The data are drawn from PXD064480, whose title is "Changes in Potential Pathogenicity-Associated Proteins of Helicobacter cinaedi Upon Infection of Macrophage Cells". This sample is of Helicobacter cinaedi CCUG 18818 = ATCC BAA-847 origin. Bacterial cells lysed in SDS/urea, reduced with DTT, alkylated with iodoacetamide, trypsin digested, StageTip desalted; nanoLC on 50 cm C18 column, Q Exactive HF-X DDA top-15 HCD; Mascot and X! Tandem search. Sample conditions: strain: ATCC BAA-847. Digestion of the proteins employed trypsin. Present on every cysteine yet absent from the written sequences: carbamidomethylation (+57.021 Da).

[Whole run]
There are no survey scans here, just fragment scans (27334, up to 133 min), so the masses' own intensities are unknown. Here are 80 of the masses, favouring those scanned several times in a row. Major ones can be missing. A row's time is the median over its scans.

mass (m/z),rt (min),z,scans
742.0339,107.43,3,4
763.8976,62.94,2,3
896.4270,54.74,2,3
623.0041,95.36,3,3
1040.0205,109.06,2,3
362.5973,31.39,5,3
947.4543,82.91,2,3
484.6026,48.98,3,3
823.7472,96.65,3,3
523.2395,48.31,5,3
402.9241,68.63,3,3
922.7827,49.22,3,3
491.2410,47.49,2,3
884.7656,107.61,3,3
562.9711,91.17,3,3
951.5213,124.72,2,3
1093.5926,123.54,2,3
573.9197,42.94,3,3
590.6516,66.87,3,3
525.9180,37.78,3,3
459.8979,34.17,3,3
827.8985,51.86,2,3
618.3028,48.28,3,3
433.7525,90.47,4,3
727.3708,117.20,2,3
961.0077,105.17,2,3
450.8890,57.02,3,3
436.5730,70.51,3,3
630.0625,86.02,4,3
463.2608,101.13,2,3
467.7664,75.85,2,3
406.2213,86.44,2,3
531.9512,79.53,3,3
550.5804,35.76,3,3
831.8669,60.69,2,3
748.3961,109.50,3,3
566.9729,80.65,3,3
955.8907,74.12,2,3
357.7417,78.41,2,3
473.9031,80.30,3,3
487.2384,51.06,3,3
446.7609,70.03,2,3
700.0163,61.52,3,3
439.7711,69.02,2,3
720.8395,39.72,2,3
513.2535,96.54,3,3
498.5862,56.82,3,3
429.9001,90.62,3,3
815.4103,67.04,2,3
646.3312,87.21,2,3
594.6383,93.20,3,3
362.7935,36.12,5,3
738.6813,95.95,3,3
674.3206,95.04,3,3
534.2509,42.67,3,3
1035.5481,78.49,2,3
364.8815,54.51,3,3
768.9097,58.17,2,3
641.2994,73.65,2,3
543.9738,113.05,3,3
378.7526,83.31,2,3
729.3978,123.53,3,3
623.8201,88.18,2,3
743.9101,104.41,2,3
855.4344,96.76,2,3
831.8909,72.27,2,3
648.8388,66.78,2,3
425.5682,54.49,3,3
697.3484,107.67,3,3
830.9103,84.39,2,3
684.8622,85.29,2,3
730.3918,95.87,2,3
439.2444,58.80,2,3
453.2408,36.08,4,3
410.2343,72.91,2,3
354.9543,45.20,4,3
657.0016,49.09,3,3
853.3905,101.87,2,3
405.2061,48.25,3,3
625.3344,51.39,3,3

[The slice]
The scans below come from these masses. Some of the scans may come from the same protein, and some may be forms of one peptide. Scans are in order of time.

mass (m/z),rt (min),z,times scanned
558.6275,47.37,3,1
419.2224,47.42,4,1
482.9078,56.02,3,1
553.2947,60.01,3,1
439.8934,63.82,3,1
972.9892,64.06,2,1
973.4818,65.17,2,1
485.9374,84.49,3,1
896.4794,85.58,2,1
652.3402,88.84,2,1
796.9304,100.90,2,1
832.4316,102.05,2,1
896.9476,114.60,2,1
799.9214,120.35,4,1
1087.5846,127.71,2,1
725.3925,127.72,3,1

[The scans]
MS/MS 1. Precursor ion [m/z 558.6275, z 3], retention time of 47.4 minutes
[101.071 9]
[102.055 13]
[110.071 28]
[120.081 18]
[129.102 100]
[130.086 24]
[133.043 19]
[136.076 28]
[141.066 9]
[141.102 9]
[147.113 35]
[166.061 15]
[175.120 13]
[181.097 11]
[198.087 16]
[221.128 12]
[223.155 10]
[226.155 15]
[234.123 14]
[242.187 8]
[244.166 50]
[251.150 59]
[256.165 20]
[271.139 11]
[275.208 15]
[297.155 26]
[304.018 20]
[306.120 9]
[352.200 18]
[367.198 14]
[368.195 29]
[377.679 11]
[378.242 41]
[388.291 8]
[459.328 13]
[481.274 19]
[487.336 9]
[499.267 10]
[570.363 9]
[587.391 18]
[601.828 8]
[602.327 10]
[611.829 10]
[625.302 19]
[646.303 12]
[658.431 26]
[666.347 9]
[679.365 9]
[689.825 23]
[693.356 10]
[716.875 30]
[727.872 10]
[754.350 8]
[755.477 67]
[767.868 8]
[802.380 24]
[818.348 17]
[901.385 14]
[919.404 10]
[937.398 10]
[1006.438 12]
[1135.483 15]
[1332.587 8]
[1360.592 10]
Fragment matches: 101.071 (Imm-Q); 110.071 (Imm-H); 120.081 (Imm-F); 129.102 (y1-H2O); 130.086 (y1-NH3); 147.113 (y1); 223.155 (a2); 251.150 (b2); 271.139 (int AQA); 275.208 (y2); 297.155 (int PAQ); 352.200 (b3); 368.195 (int PAQA); 378.242 (y7 2+); 388.291 (y3); 459.328 (y4); 481.274 (int PAQAL); 499.267 (b4); 570.363 (y5-NH3); 587.391 (y5); 646.303 (b5); 658.431 (y6); 754.350 (b7-CH4SO); 755.477 (y7); 818.348 (b7); 901.385 (b8-H2O); 919.404 (b8)
Putative IDs: {"LHTFM[Oxidation]GDTPAQALKK": "99%"}
Protein: Flagellar biosynthesis protein FlhF (flhF, A0AAI8QG44)

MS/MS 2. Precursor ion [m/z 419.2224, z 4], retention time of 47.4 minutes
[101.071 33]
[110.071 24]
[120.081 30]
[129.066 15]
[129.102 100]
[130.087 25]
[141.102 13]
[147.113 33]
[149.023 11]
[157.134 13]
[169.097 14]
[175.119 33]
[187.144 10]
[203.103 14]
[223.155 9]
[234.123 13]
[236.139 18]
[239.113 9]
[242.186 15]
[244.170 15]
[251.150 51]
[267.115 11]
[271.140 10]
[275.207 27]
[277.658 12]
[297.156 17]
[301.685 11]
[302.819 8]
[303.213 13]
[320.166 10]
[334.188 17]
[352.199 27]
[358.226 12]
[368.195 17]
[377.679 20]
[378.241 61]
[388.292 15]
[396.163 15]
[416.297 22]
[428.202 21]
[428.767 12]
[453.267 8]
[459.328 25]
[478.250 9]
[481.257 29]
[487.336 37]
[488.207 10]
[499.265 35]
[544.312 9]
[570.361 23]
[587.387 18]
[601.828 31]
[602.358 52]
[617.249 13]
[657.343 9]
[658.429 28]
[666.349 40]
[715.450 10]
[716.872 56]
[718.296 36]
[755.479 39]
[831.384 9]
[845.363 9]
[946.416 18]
The same neutral mass as scan 1, in a different charge state and at about the same time. Recurring here: scan 1's y1, y2, y3, y4, y5, y6, y7 and y7 2+.
Fragment matches: 101.071 (Imm-Q); 110.071 (Imm-H); 120.081 (Imm-F); 129.102 (y1-H2O); 130.087 (y1-NH3); 147.113 (y1); 223.155 (a2); 251.150 (b2); 271.140 (int AQA); 275.207 (y2); 297.156 (int PAQ); 334.188 (b3-H2O); 352.199 (b3); 368.195 (int PAQA); 378.241 (y7 2+); 388.292 (y3); 428.767 (y8 2+); 459.328 (y4); 481.257 (b4-H2O); 499.265 (b4); 570.361 (y5-NH3); 587.387 (y5); 658.429 (y6); 755.479 (y7)
Putative IDs: {"LHTFM[Oxidation]GDTPAQALKK": "99%"}
Protein: Flagellar biosynthesis protein FlhF (flhF, A0AAI8QG44)

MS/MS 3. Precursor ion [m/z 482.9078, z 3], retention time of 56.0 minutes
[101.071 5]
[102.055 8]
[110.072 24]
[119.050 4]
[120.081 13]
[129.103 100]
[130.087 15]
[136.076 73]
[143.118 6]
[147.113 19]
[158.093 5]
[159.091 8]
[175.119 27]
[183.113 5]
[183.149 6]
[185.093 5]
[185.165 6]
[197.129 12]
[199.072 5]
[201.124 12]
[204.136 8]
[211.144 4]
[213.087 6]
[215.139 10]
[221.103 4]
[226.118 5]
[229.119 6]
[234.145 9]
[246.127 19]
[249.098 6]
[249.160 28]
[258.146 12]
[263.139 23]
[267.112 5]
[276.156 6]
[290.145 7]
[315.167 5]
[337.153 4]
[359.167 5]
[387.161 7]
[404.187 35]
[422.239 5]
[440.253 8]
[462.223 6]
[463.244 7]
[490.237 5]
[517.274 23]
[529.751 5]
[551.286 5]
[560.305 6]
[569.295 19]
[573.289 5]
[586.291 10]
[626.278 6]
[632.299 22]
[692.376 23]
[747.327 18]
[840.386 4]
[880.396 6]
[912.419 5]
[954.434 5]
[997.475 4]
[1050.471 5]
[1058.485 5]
Fragment matches: 102.055 (a1); 158.093 (y1-NH3); 175.119 (y1); 215.139 (a2); 290.145 (y2); 387.161 (y3-NH3); 404.187 (y3); 440.253 (b4-H2O); 517.274 (y4); 569.295 (b5-H2O); 632.299 (y5); 747.327 (y6); 912.419 (b8-H2O); 1058.485 (y9-H2O)
Putative IDs: {"EIKSELDDLNDR": "99%"}
Protein: Flagellar biosynthesis protein FlhF (flhF, A0AAI8QG44)

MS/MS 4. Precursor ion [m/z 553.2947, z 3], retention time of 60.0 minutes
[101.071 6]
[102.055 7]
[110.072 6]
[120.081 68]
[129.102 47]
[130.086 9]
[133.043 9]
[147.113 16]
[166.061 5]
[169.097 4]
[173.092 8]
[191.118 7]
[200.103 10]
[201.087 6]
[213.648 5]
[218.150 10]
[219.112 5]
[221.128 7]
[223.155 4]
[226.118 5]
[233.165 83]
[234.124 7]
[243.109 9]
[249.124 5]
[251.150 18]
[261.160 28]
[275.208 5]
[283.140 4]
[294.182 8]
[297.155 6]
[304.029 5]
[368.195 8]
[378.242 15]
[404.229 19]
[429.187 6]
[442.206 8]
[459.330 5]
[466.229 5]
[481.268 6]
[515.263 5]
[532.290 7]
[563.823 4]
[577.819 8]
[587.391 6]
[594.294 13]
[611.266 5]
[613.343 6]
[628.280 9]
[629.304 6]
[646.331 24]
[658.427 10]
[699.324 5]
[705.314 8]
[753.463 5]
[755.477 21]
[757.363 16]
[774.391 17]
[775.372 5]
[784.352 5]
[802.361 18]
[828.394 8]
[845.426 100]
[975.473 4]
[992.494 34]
Relative to scan 2, this peptide measures about 16.00 Da lighter. Recurring here: that scan's b2, y1, y2, y4, y5, y6, y7 and y7 2+.
Fragment matches: 101.071 (Imm-Q); 110.072 (Imm-H); 120.081 (Imm-F); 129.102 (y1-H2O); 130.086 (y1-NH3); 147.113 (y1); 223.155 (a2); 251.150 (b2); 275.208 (y2); 297.155 (int PAQ); 368.195 (int PAQA); 378.242 (y7 2+); 459.330 (y4); 587.391 (y5); 658.427 (y6); 755.477 (y7); 784.352 (b7-H2O); 802.361 (b7)
Putative IDs: {"LHTFMGDTPAQALKK": "99%"}
Protein: Flagellar biosynthesis protein FlhF (flhF, A0AAI8QG44)

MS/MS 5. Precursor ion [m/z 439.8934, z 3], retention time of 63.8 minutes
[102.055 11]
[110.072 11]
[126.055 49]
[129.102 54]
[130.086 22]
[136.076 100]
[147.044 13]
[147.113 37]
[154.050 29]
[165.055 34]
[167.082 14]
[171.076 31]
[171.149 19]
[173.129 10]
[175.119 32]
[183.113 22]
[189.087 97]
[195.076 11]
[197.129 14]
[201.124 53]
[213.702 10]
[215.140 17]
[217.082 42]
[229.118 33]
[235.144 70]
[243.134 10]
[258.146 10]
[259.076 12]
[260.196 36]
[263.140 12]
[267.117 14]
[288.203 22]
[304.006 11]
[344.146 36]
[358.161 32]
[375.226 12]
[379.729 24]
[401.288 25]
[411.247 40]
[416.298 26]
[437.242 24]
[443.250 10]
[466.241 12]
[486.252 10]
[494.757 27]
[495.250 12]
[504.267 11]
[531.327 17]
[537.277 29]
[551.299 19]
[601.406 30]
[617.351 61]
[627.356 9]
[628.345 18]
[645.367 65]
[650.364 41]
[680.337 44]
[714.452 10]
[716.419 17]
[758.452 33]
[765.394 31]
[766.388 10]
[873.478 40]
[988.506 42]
Fragment matches: 102.055 (Imm-E); 129.102 (y1-H2O); 130.086 (y1-NH3); 147.113 (y1); 189.087 (a2); 217.082 (b2); 260.196 (y2); 344.146 (int LDD); 358.161 (int ELD); 379.729 (y6 2+); 416.298 (y3); 437.242 (y7 2+); 494.757 (y8 2+); 531.327 (y4); 551.299 (y9 2+); 627.356 (y5-H2O); 628.345 (y5-NH3); 645.367 (y5); 758.452 (y6); 873.478 (y7); 988.506 (y8)
Putative IDs: {"SELDDLNDRLK": "99%"}
Protein: Flagellar biosynthesis protein FlhF (flhF, A0AAI8QG44)
Probable second peptide in the scan: YVLEDIK (2+), giving 263.140 (b2); 375.226 (y3); 504.267 (y4); 617.351 (y5); 716.419 (y6)

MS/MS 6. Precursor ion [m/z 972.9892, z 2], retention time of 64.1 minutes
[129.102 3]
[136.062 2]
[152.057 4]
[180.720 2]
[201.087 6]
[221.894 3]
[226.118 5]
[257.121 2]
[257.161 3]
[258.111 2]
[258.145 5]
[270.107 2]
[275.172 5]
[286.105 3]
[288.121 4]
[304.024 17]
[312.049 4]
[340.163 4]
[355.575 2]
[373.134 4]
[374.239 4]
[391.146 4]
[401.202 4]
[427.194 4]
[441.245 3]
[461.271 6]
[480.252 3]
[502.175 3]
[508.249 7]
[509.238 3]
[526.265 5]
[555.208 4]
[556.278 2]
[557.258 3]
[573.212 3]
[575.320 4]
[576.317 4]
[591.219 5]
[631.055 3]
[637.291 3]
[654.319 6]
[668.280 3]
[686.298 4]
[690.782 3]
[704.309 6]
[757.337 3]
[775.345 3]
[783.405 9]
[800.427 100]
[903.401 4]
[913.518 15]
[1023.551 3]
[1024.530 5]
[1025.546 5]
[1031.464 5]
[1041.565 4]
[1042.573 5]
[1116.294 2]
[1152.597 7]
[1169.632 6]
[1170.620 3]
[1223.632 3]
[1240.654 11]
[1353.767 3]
Fragment matches: 129.102 (y1-H2O); 201.087 (b2); 226.118 (int PQ); 257.161 (y2-H2O); 258.145 (y2-NH3); 270.107 (b3-H2O); 275.172 (y2); 288.121 (b3); 340.163 (int PQN); 374.239 (y3); 391.146 (int SSTD); 401.202 (int TDLA); 427.194 (int PQNS); 441.245 (int LAQQ); 461.271 (y4); 526.265 (int PQNSV); 573.212 (b6-H2O); 575.320 (y5); 576.317 (y10-H2O 2+); 591.219 (b6); 654.319 (int PQNSVQ); 686.298 (b7-H2O); 704.309 (b7); 757.337 (b8-H2O); 775.345 (b8); 783.405 (y7-NH3); 800.427 (y7); 903.401 (b9); 913.518 (y8); 1023.551 (y9-H2O); 1024.530 (y9-NH3); 1031.464 (b10); 1041.565 (y9); 1042.573 (y9 isotope); 1152.597 (y10-NH3); 1169.632 (y10); 1223.632 (y11-NH3); 1240.654 (y11); 1353.767 (y12)
Putative IDs: {"AESSTDLAQQIPQNSVQK isolated at M+1": "99%"}
Protein: Flagellar biosynthesis protein FlhF (flhF, A0AAI8QG44)

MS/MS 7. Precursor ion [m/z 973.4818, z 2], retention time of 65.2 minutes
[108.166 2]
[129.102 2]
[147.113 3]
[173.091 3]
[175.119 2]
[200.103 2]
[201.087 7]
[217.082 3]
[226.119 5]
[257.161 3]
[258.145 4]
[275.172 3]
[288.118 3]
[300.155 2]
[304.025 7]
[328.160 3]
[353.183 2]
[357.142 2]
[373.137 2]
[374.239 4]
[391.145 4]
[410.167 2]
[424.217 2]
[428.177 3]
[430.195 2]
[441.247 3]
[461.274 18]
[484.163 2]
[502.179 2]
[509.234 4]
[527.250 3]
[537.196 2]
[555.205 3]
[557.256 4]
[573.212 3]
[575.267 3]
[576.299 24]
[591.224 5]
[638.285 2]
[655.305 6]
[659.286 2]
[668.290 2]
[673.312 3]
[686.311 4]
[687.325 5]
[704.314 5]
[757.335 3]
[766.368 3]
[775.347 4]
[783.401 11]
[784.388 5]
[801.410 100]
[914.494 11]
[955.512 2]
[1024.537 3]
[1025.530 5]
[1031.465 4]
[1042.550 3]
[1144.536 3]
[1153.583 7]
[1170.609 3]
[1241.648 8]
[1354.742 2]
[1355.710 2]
Fragment matches: 129.102 (y1-H2O); 147.113 (y1); 173.091 (a2); 200.103 (int AQ); 201.087 (b2); 217.082 (int ES); 226.119 (int PQ); 257.161 (y2-H2O); 258.145 (y2-NH3); 275.172 (y2); 288.118 (b3); 300.155 (int DLA); 328.160 (int AQQ); 357.142 (b4-H2O); 374.239 (y3); 391.145 (int SSTD); 428.177 (int PQN[Deamidated]S); 430.195 (int QN[Deamidated]SV); 441.247 (int LAQQ); 461.274 (y4); 527.250 (int PQN[Deamidated]SV); 573.212 (b6-H2O); 576.299 (y5); 591.224 (b6); 655.305 (int PQN[Deamidated]SVQ); 687.325 (y6-NH3); 704.314 (b7); 757.335 (b8-H2O); 775.347 (b8); 783.401 (y7-H2O); 784.388 (y7-NH3); 801.410 (y7); 914.494 (y8); 1024.537 (y9-H2O); 1025.530 (y9-NH3); 1031.465 (b10); 1042.550 (y9); 1153.583 (y10-NH3); 1170.609 (y10); 1241.648 (y11); 1354.742 (y12)
Putative IDs: {"AESSTDLAQQIPQN[Deamidated]SVQK isolated at M+1": "90%"}
Protein: Flagellar biosynthesis protein FlhF (flhF, A0AAI8QG44)

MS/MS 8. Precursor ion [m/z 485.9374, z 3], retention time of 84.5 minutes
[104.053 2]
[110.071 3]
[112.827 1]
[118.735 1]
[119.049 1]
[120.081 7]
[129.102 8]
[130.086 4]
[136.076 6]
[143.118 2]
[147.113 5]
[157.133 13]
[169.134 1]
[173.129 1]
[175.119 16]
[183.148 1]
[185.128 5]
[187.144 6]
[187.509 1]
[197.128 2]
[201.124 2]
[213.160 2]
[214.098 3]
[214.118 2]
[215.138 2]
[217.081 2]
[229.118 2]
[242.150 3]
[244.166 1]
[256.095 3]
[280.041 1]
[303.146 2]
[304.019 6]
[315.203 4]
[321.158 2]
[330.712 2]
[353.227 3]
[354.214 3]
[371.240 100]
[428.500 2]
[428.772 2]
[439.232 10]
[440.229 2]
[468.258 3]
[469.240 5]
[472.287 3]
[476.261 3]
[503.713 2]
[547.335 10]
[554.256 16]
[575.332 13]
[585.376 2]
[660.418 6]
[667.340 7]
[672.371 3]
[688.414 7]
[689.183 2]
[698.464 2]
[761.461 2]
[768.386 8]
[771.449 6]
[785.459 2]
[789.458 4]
Fragment matches: 136.076 (Imm-Y); 175.119 (y1); 303.146 (b2-NH3); 321.158 (y2-NH3); 439.232 (y3); 476.261 (b4); 547.335 (a5); 554.256 (y4); 575.332 (b5); 660.418 (a6); 667.340 (y5); 688.414 (b6); 761.461 (a7); 768.386 (y6); 771.449 (b7-H2O); 789.458 (b7)
Putative IDs: {"YRVGVITLDTYR": "99%"}
Protein: Flagellar biosynthesis protein FlhF (flhF, A0AAI8QG44)

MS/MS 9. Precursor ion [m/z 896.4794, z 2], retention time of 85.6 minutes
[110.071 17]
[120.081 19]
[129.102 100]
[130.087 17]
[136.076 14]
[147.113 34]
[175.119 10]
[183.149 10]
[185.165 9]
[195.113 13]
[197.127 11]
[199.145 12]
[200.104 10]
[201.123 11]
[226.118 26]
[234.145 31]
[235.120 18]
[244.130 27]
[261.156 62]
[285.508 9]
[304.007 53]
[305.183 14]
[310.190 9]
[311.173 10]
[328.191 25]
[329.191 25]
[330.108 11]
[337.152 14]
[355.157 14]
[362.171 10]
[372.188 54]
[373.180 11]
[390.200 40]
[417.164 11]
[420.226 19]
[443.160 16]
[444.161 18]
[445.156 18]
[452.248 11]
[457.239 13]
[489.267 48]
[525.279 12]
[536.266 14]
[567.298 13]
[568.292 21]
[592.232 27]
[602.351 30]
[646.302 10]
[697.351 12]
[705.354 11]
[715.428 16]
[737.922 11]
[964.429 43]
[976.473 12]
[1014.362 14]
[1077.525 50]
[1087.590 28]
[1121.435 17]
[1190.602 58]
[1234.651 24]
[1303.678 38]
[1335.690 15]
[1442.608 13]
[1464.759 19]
Fragment matches: 120.081 (Imm-F); 129.102 (y1-H2O); 130.087 (y1-NH3); 147.113 (y1); 200.104 (int AQ); 244.130 (y2-NH3); 261.156 (y2); 310.190 (b3-H2O); 311.173 (b3-NH3); 328.191 (b3); 372.188 (y3-H2O); 390.200 (y3); 457.239 (b4); 489.267 (y4); 602.351 (y5); 705.354 (b6); 715.428 (y6); 964.429 (b9); 1077.525 (b10); 1087.590 (y10); 1190.602 (b11); 1234.651 (y11); 1303.678 (b12); 1335.690 (y12); 1464.759 (y13)
Putative IDs: {"KAQETFGSDILLVENK": "99%"}
Protein: Flagellar biosynthesis protein FlhF (flhF, A0AAI8QG44)

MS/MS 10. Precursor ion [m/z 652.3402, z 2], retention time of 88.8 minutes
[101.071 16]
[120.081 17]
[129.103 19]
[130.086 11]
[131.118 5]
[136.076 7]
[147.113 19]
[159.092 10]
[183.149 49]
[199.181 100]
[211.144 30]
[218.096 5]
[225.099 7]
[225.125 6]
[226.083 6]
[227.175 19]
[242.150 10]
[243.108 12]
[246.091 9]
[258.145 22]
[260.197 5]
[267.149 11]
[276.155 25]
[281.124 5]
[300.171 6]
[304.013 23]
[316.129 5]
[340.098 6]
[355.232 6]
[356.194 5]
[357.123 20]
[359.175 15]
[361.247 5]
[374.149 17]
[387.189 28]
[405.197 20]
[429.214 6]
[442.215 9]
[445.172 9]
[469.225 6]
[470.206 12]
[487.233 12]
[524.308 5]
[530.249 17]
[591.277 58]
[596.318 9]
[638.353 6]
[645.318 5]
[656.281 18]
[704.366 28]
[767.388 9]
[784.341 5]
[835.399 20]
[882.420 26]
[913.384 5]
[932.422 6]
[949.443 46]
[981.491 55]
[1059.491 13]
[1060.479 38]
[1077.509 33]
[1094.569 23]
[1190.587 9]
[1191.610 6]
Fragment matches: 101.071 (Imm-Q); 129.103 (y1-H2O); 130.086 (y1-NH3); 147.113 (y1); 159.092 (Imm-W); 199.181 (a2); 218.096 (int NM-CO); 227.175 (b2); 242.150 (int IQ); 243.108 (int QN); 246.091 (int NM); 258.145 (y2-H2O); 276.155 (y2); 300.171 (int LW); 316.129 (int WE); 355.232 (b3); 356.194 (int IQN); 359.175 (int NML); 374.149 (int QNM); 387.189 (y3-H2O); 405.197 (y3); 429.214 (int LWE); 445.172 (int WEE); 487.233 (int IQNM); 530.249 (y8-H2O 2+); 591.277 (y4); 704.366 (y5); 835.399 (y6); 932.422 (y7-NH3); 949.443 (y7); 1059.491 (y8-H2O); 1060.479 (y8-NH3); 1077.509 (y8); 1190.587 (y9)
Putative IDs: {"IIQNMLWEEK": "99%"}
Protein: Flagellar biosynthesis protein FlhF (flhF, A0AAI8QG44)
Probable second peptide in the scan: LPIVDENYTLK (2+), giving 211.144 (b2); 260.197 (y2); 361.247 (y3); 524.308 (y4); 638.353 (y5); 882.420 (y7); 981.491 (y8); 1094.569 (y9)

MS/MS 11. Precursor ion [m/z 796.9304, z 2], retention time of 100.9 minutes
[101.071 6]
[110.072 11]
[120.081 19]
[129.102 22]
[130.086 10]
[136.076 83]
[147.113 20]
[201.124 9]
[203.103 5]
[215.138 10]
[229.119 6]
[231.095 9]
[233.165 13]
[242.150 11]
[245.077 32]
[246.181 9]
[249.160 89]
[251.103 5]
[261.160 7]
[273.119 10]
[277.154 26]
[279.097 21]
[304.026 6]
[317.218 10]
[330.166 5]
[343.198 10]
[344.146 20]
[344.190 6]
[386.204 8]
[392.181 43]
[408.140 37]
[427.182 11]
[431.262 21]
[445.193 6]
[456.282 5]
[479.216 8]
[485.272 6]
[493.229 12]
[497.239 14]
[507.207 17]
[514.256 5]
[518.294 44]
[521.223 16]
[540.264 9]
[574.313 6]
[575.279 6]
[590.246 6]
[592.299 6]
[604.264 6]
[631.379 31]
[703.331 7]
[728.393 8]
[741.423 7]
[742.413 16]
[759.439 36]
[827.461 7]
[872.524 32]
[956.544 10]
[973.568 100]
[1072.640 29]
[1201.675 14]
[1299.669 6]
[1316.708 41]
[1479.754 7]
Fragment matches: 101.071 (Imm-Q); 129.102 (y1-H2O); 130.086 (y1-NH3); 136.076 (Imm-Y); 147.113 (y1); 201.124 (int VT); 215.138 (int TL); 229.119 (int EV); 242.150 (int LQ); 245.077 (int DE); 246.181 (y2); 249.160 (a2); 251.103 (int YD-CO); 273.119 (int SNA); 277.154 (b2); 279.097 (int YD); 317.218 (y3); 330.166 (int EVT); 343.198 (int TLQ); 344.146 (int DEV); 386.204 (int LSNA); 392.181 (b3); 408.140 (int YDE); 431.262 (y4); 445.193 (int DEVT); 456.282 (int TLQL); 493.229 (a4); 507.207 (int YDEV); 518.294 (y5); 521.223 (b4); 631.379 (y6); 703.331 (b6-H2O); 741.423 (y7-H2O); 742.413 (y7-NH3); 759.439 (y7); 872.524 (y8); 956.544 (y9-NH3); 973.568 (y9); 1072.640 (y10); 1201.675 (y11); 1299.669 (y12-NH3); 1316.708 (y12); 1479.754 (y13)
Putative IDs: {"IYDEVTLQLSNAVK": "99%"}
Protein: Flagellar biosynthesis protein FlhF (flhF, A0AAI8QG44)

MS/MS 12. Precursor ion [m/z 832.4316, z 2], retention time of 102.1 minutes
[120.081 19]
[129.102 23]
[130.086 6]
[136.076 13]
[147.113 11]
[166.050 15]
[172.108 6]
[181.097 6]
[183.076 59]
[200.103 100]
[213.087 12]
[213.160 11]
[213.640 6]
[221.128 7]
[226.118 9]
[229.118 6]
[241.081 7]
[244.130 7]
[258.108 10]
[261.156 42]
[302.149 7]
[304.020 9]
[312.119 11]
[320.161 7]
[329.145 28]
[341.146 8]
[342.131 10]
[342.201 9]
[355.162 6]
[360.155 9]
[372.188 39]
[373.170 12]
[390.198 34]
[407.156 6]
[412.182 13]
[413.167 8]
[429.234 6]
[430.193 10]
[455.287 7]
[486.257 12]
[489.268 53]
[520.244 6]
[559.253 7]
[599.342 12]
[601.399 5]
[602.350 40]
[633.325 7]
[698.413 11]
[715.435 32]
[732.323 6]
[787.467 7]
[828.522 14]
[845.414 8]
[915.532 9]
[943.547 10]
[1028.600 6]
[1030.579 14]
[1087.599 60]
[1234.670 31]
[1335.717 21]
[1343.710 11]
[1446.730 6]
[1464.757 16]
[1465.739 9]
Relative to scan 9, the neutral mass is about 128.10 Da lighter. The peaks in common include that scan's y3, y4, y5, y6, y10, y11, y12 and y13. Shifted by that mass: that scan's b3 to 200.103 (b2 here), b4 to 329.145 (b3 here).
Fragment matches: 120.081 (Imm-F); 129.102 (y1-H2O); 130.086 (y1-NH3); 147.113 (y1); 172.108 (a2); 183.076 (b2-NH3); 200.103 (b2); 213.160 (int LV); 229.118 (int DI); 244.130 (y2-NH3); 258.108 (int QE); 261.156 (y2); 312.119 (b3-NH3); 329.145 (b3); 342.201 (int DIL); 372.188 (y3-H2O); 373.170 (y3-NH3); 390.198 (y3); 407.156 (int FGSD); 412.182 (b4-H2O); 413.167 (b4-NH3); 429.234 (int SDIL); 430.193 (b4); 455.287 (int DILL); 489.268 (y4); 559.253 (b5-H2O); 602.350 (y5); 698.413 (y6-NH3); 715.435 (y6); 828.522 (y7); 943.547 (y8); 1030.579 (y9); 1087.599 (y10); 1234.670 (y11); 1335.717 (y12); 1464.757 (y13)
Putative IDs: {"AQETFGSDILLVENK": "99%"}
Protein: Flagellar biosynthesis protein FlhF (flhF, A0AAI8QG44)

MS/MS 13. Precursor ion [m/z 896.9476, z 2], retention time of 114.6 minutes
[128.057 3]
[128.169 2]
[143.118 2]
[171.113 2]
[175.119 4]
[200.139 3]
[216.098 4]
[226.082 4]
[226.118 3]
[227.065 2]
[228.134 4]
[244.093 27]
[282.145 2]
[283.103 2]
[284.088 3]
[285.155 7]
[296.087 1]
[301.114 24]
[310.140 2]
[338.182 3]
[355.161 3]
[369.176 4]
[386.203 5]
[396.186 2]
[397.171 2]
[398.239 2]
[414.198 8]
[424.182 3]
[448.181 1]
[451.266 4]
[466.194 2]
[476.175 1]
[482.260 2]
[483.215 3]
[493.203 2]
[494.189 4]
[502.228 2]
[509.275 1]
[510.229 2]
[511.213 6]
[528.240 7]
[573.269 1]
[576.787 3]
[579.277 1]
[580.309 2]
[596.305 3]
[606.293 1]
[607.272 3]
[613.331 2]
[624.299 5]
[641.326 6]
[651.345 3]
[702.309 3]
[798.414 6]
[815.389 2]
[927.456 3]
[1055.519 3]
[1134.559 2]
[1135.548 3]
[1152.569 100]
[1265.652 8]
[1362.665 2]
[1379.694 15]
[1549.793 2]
Fragment matches: 143.118 (int GI-CO); 171.113 (int GI); 175.119 (y1); 200.139 (int IN-CO); 216.098 (a2); 226.082 (b2-H2O); 226.118 (int PQ); 227.065 (b2-NH3); 228.134 (int IN); 244.093 (b2); 283.103 (b3-H2O); 284.088 (b3-NH3); 285.155 (int GIN); 301.114 (b3); 338.182 (y2); 355.161 (int PQE); 386.203 (a4); 396.186 (b4-H2O); 397.171 (b4-NH3); 398.239 (int GINI); 414.198 (b4); 451.266 (y3); 502.228 (int PQEF); 510.229 (b5-H2O); 511.213 (b5-NH3); 528.240 (b5); 573.269 (int PQEFA); 576.787 (y9 2+); 580.309 (y4); 613.331 (a6); 624.299 (b6-NH3); 641.326 (b6); 651.345 (y5); 702.309 (int PQEFAE); 798.414 (y6); 927.456 (y7); 1055.519 (y8); 1134.559 (y9-H2O); 1135.548 (y9-NH3); 1152.569 (y9); 1265.652 (y10); 1362.665 (y11-NH3); 1379.694 (y11); 1549.793 (y13)
Putative IDs: {"NEGINIPQEFAEIYR": "99%"}
Protein: Flagellar biosynthesis protein FlhF (flhF, A0AAI8QG44)

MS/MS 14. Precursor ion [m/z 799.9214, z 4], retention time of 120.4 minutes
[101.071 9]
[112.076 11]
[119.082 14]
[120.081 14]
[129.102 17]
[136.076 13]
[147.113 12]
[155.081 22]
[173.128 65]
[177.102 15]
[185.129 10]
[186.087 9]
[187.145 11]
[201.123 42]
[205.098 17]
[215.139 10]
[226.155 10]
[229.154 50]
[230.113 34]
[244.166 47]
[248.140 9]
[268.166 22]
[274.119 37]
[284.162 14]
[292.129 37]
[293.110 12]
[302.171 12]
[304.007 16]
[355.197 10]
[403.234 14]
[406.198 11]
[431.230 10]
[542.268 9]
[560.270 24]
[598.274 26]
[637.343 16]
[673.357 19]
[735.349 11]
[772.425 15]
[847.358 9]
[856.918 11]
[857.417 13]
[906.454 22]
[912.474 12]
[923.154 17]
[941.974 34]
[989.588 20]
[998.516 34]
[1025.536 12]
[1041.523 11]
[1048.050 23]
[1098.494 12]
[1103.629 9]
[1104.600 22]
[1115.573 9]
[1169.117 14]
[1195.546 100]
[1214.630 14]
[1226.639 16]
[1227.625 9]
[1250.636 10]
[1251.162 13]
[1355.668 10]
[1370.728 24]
Fragment matches: 101.071 (Imm-Q); 129.102 (y1-H2O); 136.076 (Imm-Y); 147.113 (y1); 173.128 (a2); 201.123 (b2); 226.155 (y2-H2O); 244.166 (y2); 268.166 (int PGL); 284.162 (b3-H2O); 302.171 (b3); 355.197 (y3-H2O); 406.198 (int LYE); 431.230 (int PGLY); 560.270 (int PGLYE); 673.357 (int PGLYEI); 856.918 (y15 2+); 857.417 (y15 2+ isotope); 906.454 (y16 2+); 912.474 (y8); 923.154 (y25 3+); 941.974 (y17 2+); 998.516 (y18 2+); 1041.523 (y9); 1048.050 (y19 2+); 1104.600 (y20 2+); 1169.117 (y21 2+); 1226.639 (y11); 1250.636 (y22 2+); 1355.668 (y12)
Putative IDs: {"SLTQPGLYEIVIAVDEIEGKETHSTIEPK": "99%"}
Protein: Flagellar biosynthesis protein FlhF (flhF, A0AAI8QG44)

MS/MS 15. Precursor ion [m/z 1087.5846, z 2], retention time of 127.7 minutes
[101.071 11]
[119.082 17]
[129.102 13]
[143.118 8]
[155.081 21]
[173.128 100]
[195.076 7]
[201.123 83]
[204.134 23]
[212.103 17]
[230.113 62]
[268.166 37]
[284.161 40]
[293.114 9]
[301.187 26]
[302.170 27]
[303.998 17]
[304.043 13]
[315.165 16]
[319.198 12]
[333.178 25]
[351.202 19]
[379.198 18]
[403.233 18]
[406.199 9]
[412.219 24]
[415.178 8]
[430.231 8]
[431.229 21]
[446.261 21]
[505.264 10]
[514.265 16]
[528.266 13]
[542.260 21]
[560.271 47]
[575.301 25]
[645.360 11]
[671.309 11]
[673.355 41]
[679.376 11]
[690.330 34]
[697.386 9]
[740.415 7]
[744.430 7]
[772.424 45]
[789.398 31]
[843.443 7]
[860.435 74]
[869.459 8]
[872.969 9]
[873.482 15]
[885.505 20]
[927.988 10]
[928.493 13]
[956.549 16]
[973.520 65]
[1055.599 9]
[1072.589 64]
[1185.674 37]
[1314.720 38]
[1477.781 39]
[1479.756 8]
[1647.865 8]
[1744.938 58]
Compared with scan 14, the neutral mass is about 1022.50 Da lighter. Recurring here: scan 14's b2 and b3. Moved by the same mass: scan 14's y11 to 204.134 (y2 here).
Fragment matches: 101.071 (Imm-Q); 129.102 (y1-H2O); 155.081 (int PG); 173.128 (a2); 201.123 (b2); 204.134 (y2); 212.103 (int TQ-H2O); 230.113 (int TQ); 268.166 (int PGL); 284.161 (b3-H2O); 293.114 (int YE); 302.170 (b3); 315.165 (y3-H2O); 333.178 (y3); 406.199 (int LYE); 412.219 (b4-H2O); 415.178 (int AVDE); 430.231 (b4); 431.229 (int PGLY); 446.261 (y4); 505.264 (int YEIV); 560.271 (int PGLYE); 575.301 (y5); 673.355 (int PGLYEI); 679.376 (b7-H2O); 690.330 (y6); 697.386 (b7); 789.398 (y7); 872.969 (y16 2+); 927.988 (y17-H2O 2+); 928.493 (y17-NH3 2+); 973.520 (y9); 1072.589 (y10); 1185.674 (y11); 1314.720 (b12); 1477.781 (y13); 1647.865 (y15); 1744.938 (y16)
Putative IDs: {"SLTQPGLYEIVIAVDEIEGK": "99%"}
Protein: Flagellar biosynthesis protein FlhF (flhF, A0AAI8QG44)

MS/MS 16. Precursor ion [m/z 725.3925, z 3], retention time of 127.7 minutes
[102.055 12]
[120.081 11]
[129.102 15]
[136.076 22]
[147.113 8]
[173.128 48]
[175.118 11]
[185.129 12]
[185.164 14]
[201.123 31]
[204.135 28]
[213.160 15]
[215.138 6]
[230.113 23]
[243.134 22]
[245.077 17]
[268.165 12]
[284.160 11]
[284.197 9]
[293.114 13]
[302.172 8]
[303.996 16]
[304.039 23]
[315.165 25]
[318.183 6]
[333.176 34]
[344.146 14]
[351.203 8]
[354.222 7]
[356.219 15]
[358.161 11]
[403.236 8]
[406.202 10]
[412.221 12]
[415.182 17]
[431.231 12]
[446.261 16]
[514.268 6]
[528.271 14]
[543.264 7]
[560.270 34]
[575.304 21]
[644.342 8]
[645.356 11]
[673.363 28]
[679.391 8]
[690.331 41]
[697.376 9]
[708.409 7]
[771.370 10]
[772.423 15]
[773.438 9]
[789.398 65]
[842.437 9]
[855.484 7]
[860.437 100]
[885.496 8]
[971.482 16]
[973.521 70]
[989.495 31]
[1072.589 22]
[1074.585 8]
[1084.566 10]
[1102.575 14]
The same neutral mass as scan 15, at another charge and at about the same time. Shared peaks include scan 15's y2, y3, y4, y5, y6, y7, y9 and y10.
Fragment matches: 102.055 (Imm-E); 129.102 (y1-H2O); 136.076 (Imm-Y); 147.113 (y1); 173.128 (a2); 185.129 (int IA); 185.164 (int IV-CO); 201.123 (b2); 204.135 (y2); 213.160 (int IV); 215.138 (int LT); 230.113 (int TQ); 243.134 (int EI); 245.077 (int DE); 268.165 (int PGL); 284.160 (b3-H2O); 284.197 (int VIA); 293.114 (int YE); 302.172 (b3); 315.165 (y3-H2O); 333.176 (y3); 344.146 (int VDE); 358.161 (int DEI); 412.221 (b4-H2O); 415.182 (int AVDE); 431.231 (int PGLY); 446.261 (y4); 560.270 (int PGLYE); 575.304 (y5); 690.331 (y6); 789.398 (y7); 842.437 (b8-H2O); 971.482 (b9-H2O); 973.521 (y9); 989.495 (b9); 1072.589 (y10); 1074.585 (a10); 1084.566 (b10-H2O); 1102.575 (b10)
Putative IDs: {"SLTQPGLYEIVIAVDEIEGK": "99%"}
Protein: Flagellar biosynthesis protein FlhF (flhF, A0AAI8QG44)

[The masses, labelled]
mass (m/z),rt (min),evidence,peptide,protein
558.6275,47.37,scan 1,LHTFM[Oxidation]GDTPAQALKK,flhF
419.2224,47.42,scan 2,LHTFM[Oxidation]GDTPAQALKK,flhF
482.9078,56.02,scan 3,EIKSELDDLNDR,flhF
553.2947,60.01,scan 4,LHTFMGDTPAQALKK,flhF
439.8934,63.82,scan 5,SELDDLNDRLK,flhF
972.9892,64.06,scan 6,AESSTDLAQQIPQNSVQK isolated at M+1,flhF
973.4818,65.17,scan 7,AESSTDLAQQIPQN[Deamidated]SVQK isolated at M+1,flhF
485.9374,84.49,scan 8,YRVGVITLDTYR,flhF
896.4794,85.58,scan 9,KAQETFGSDILLVENK,flhF
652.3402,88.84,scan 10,IIQNMLWEEK,flhF
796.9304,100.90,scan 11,IYDEVTLQLSNAVK,flhF
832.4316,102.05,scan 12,AQETFGSDILLVENK,flhF
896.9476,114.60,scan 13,NEGINIPQEFAEIYR,flhF
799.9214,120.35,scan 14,SLTQPGLYEIVIAVDEIEGKETHSTIEPK,flhF
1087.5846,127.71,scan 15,SLTQPGLYEIVIAVDEIEGK,flhF
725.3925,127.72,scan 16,SLTQPGLYEIVIAVDEIEGK,flhF

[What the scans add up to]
- Scans 1, 2, 3, 4, 5, 6, 7, 8, 9, 10, 11, 12, 13, 14, 15 and 16: 12 peptides of Flagellar biosynthesis protein FlhF (flhF, A0AAI8QG44). These scans cover residues 5-34, 40-86, 108-121, 213-236, 240-254 and 344-355 of its 513 residues.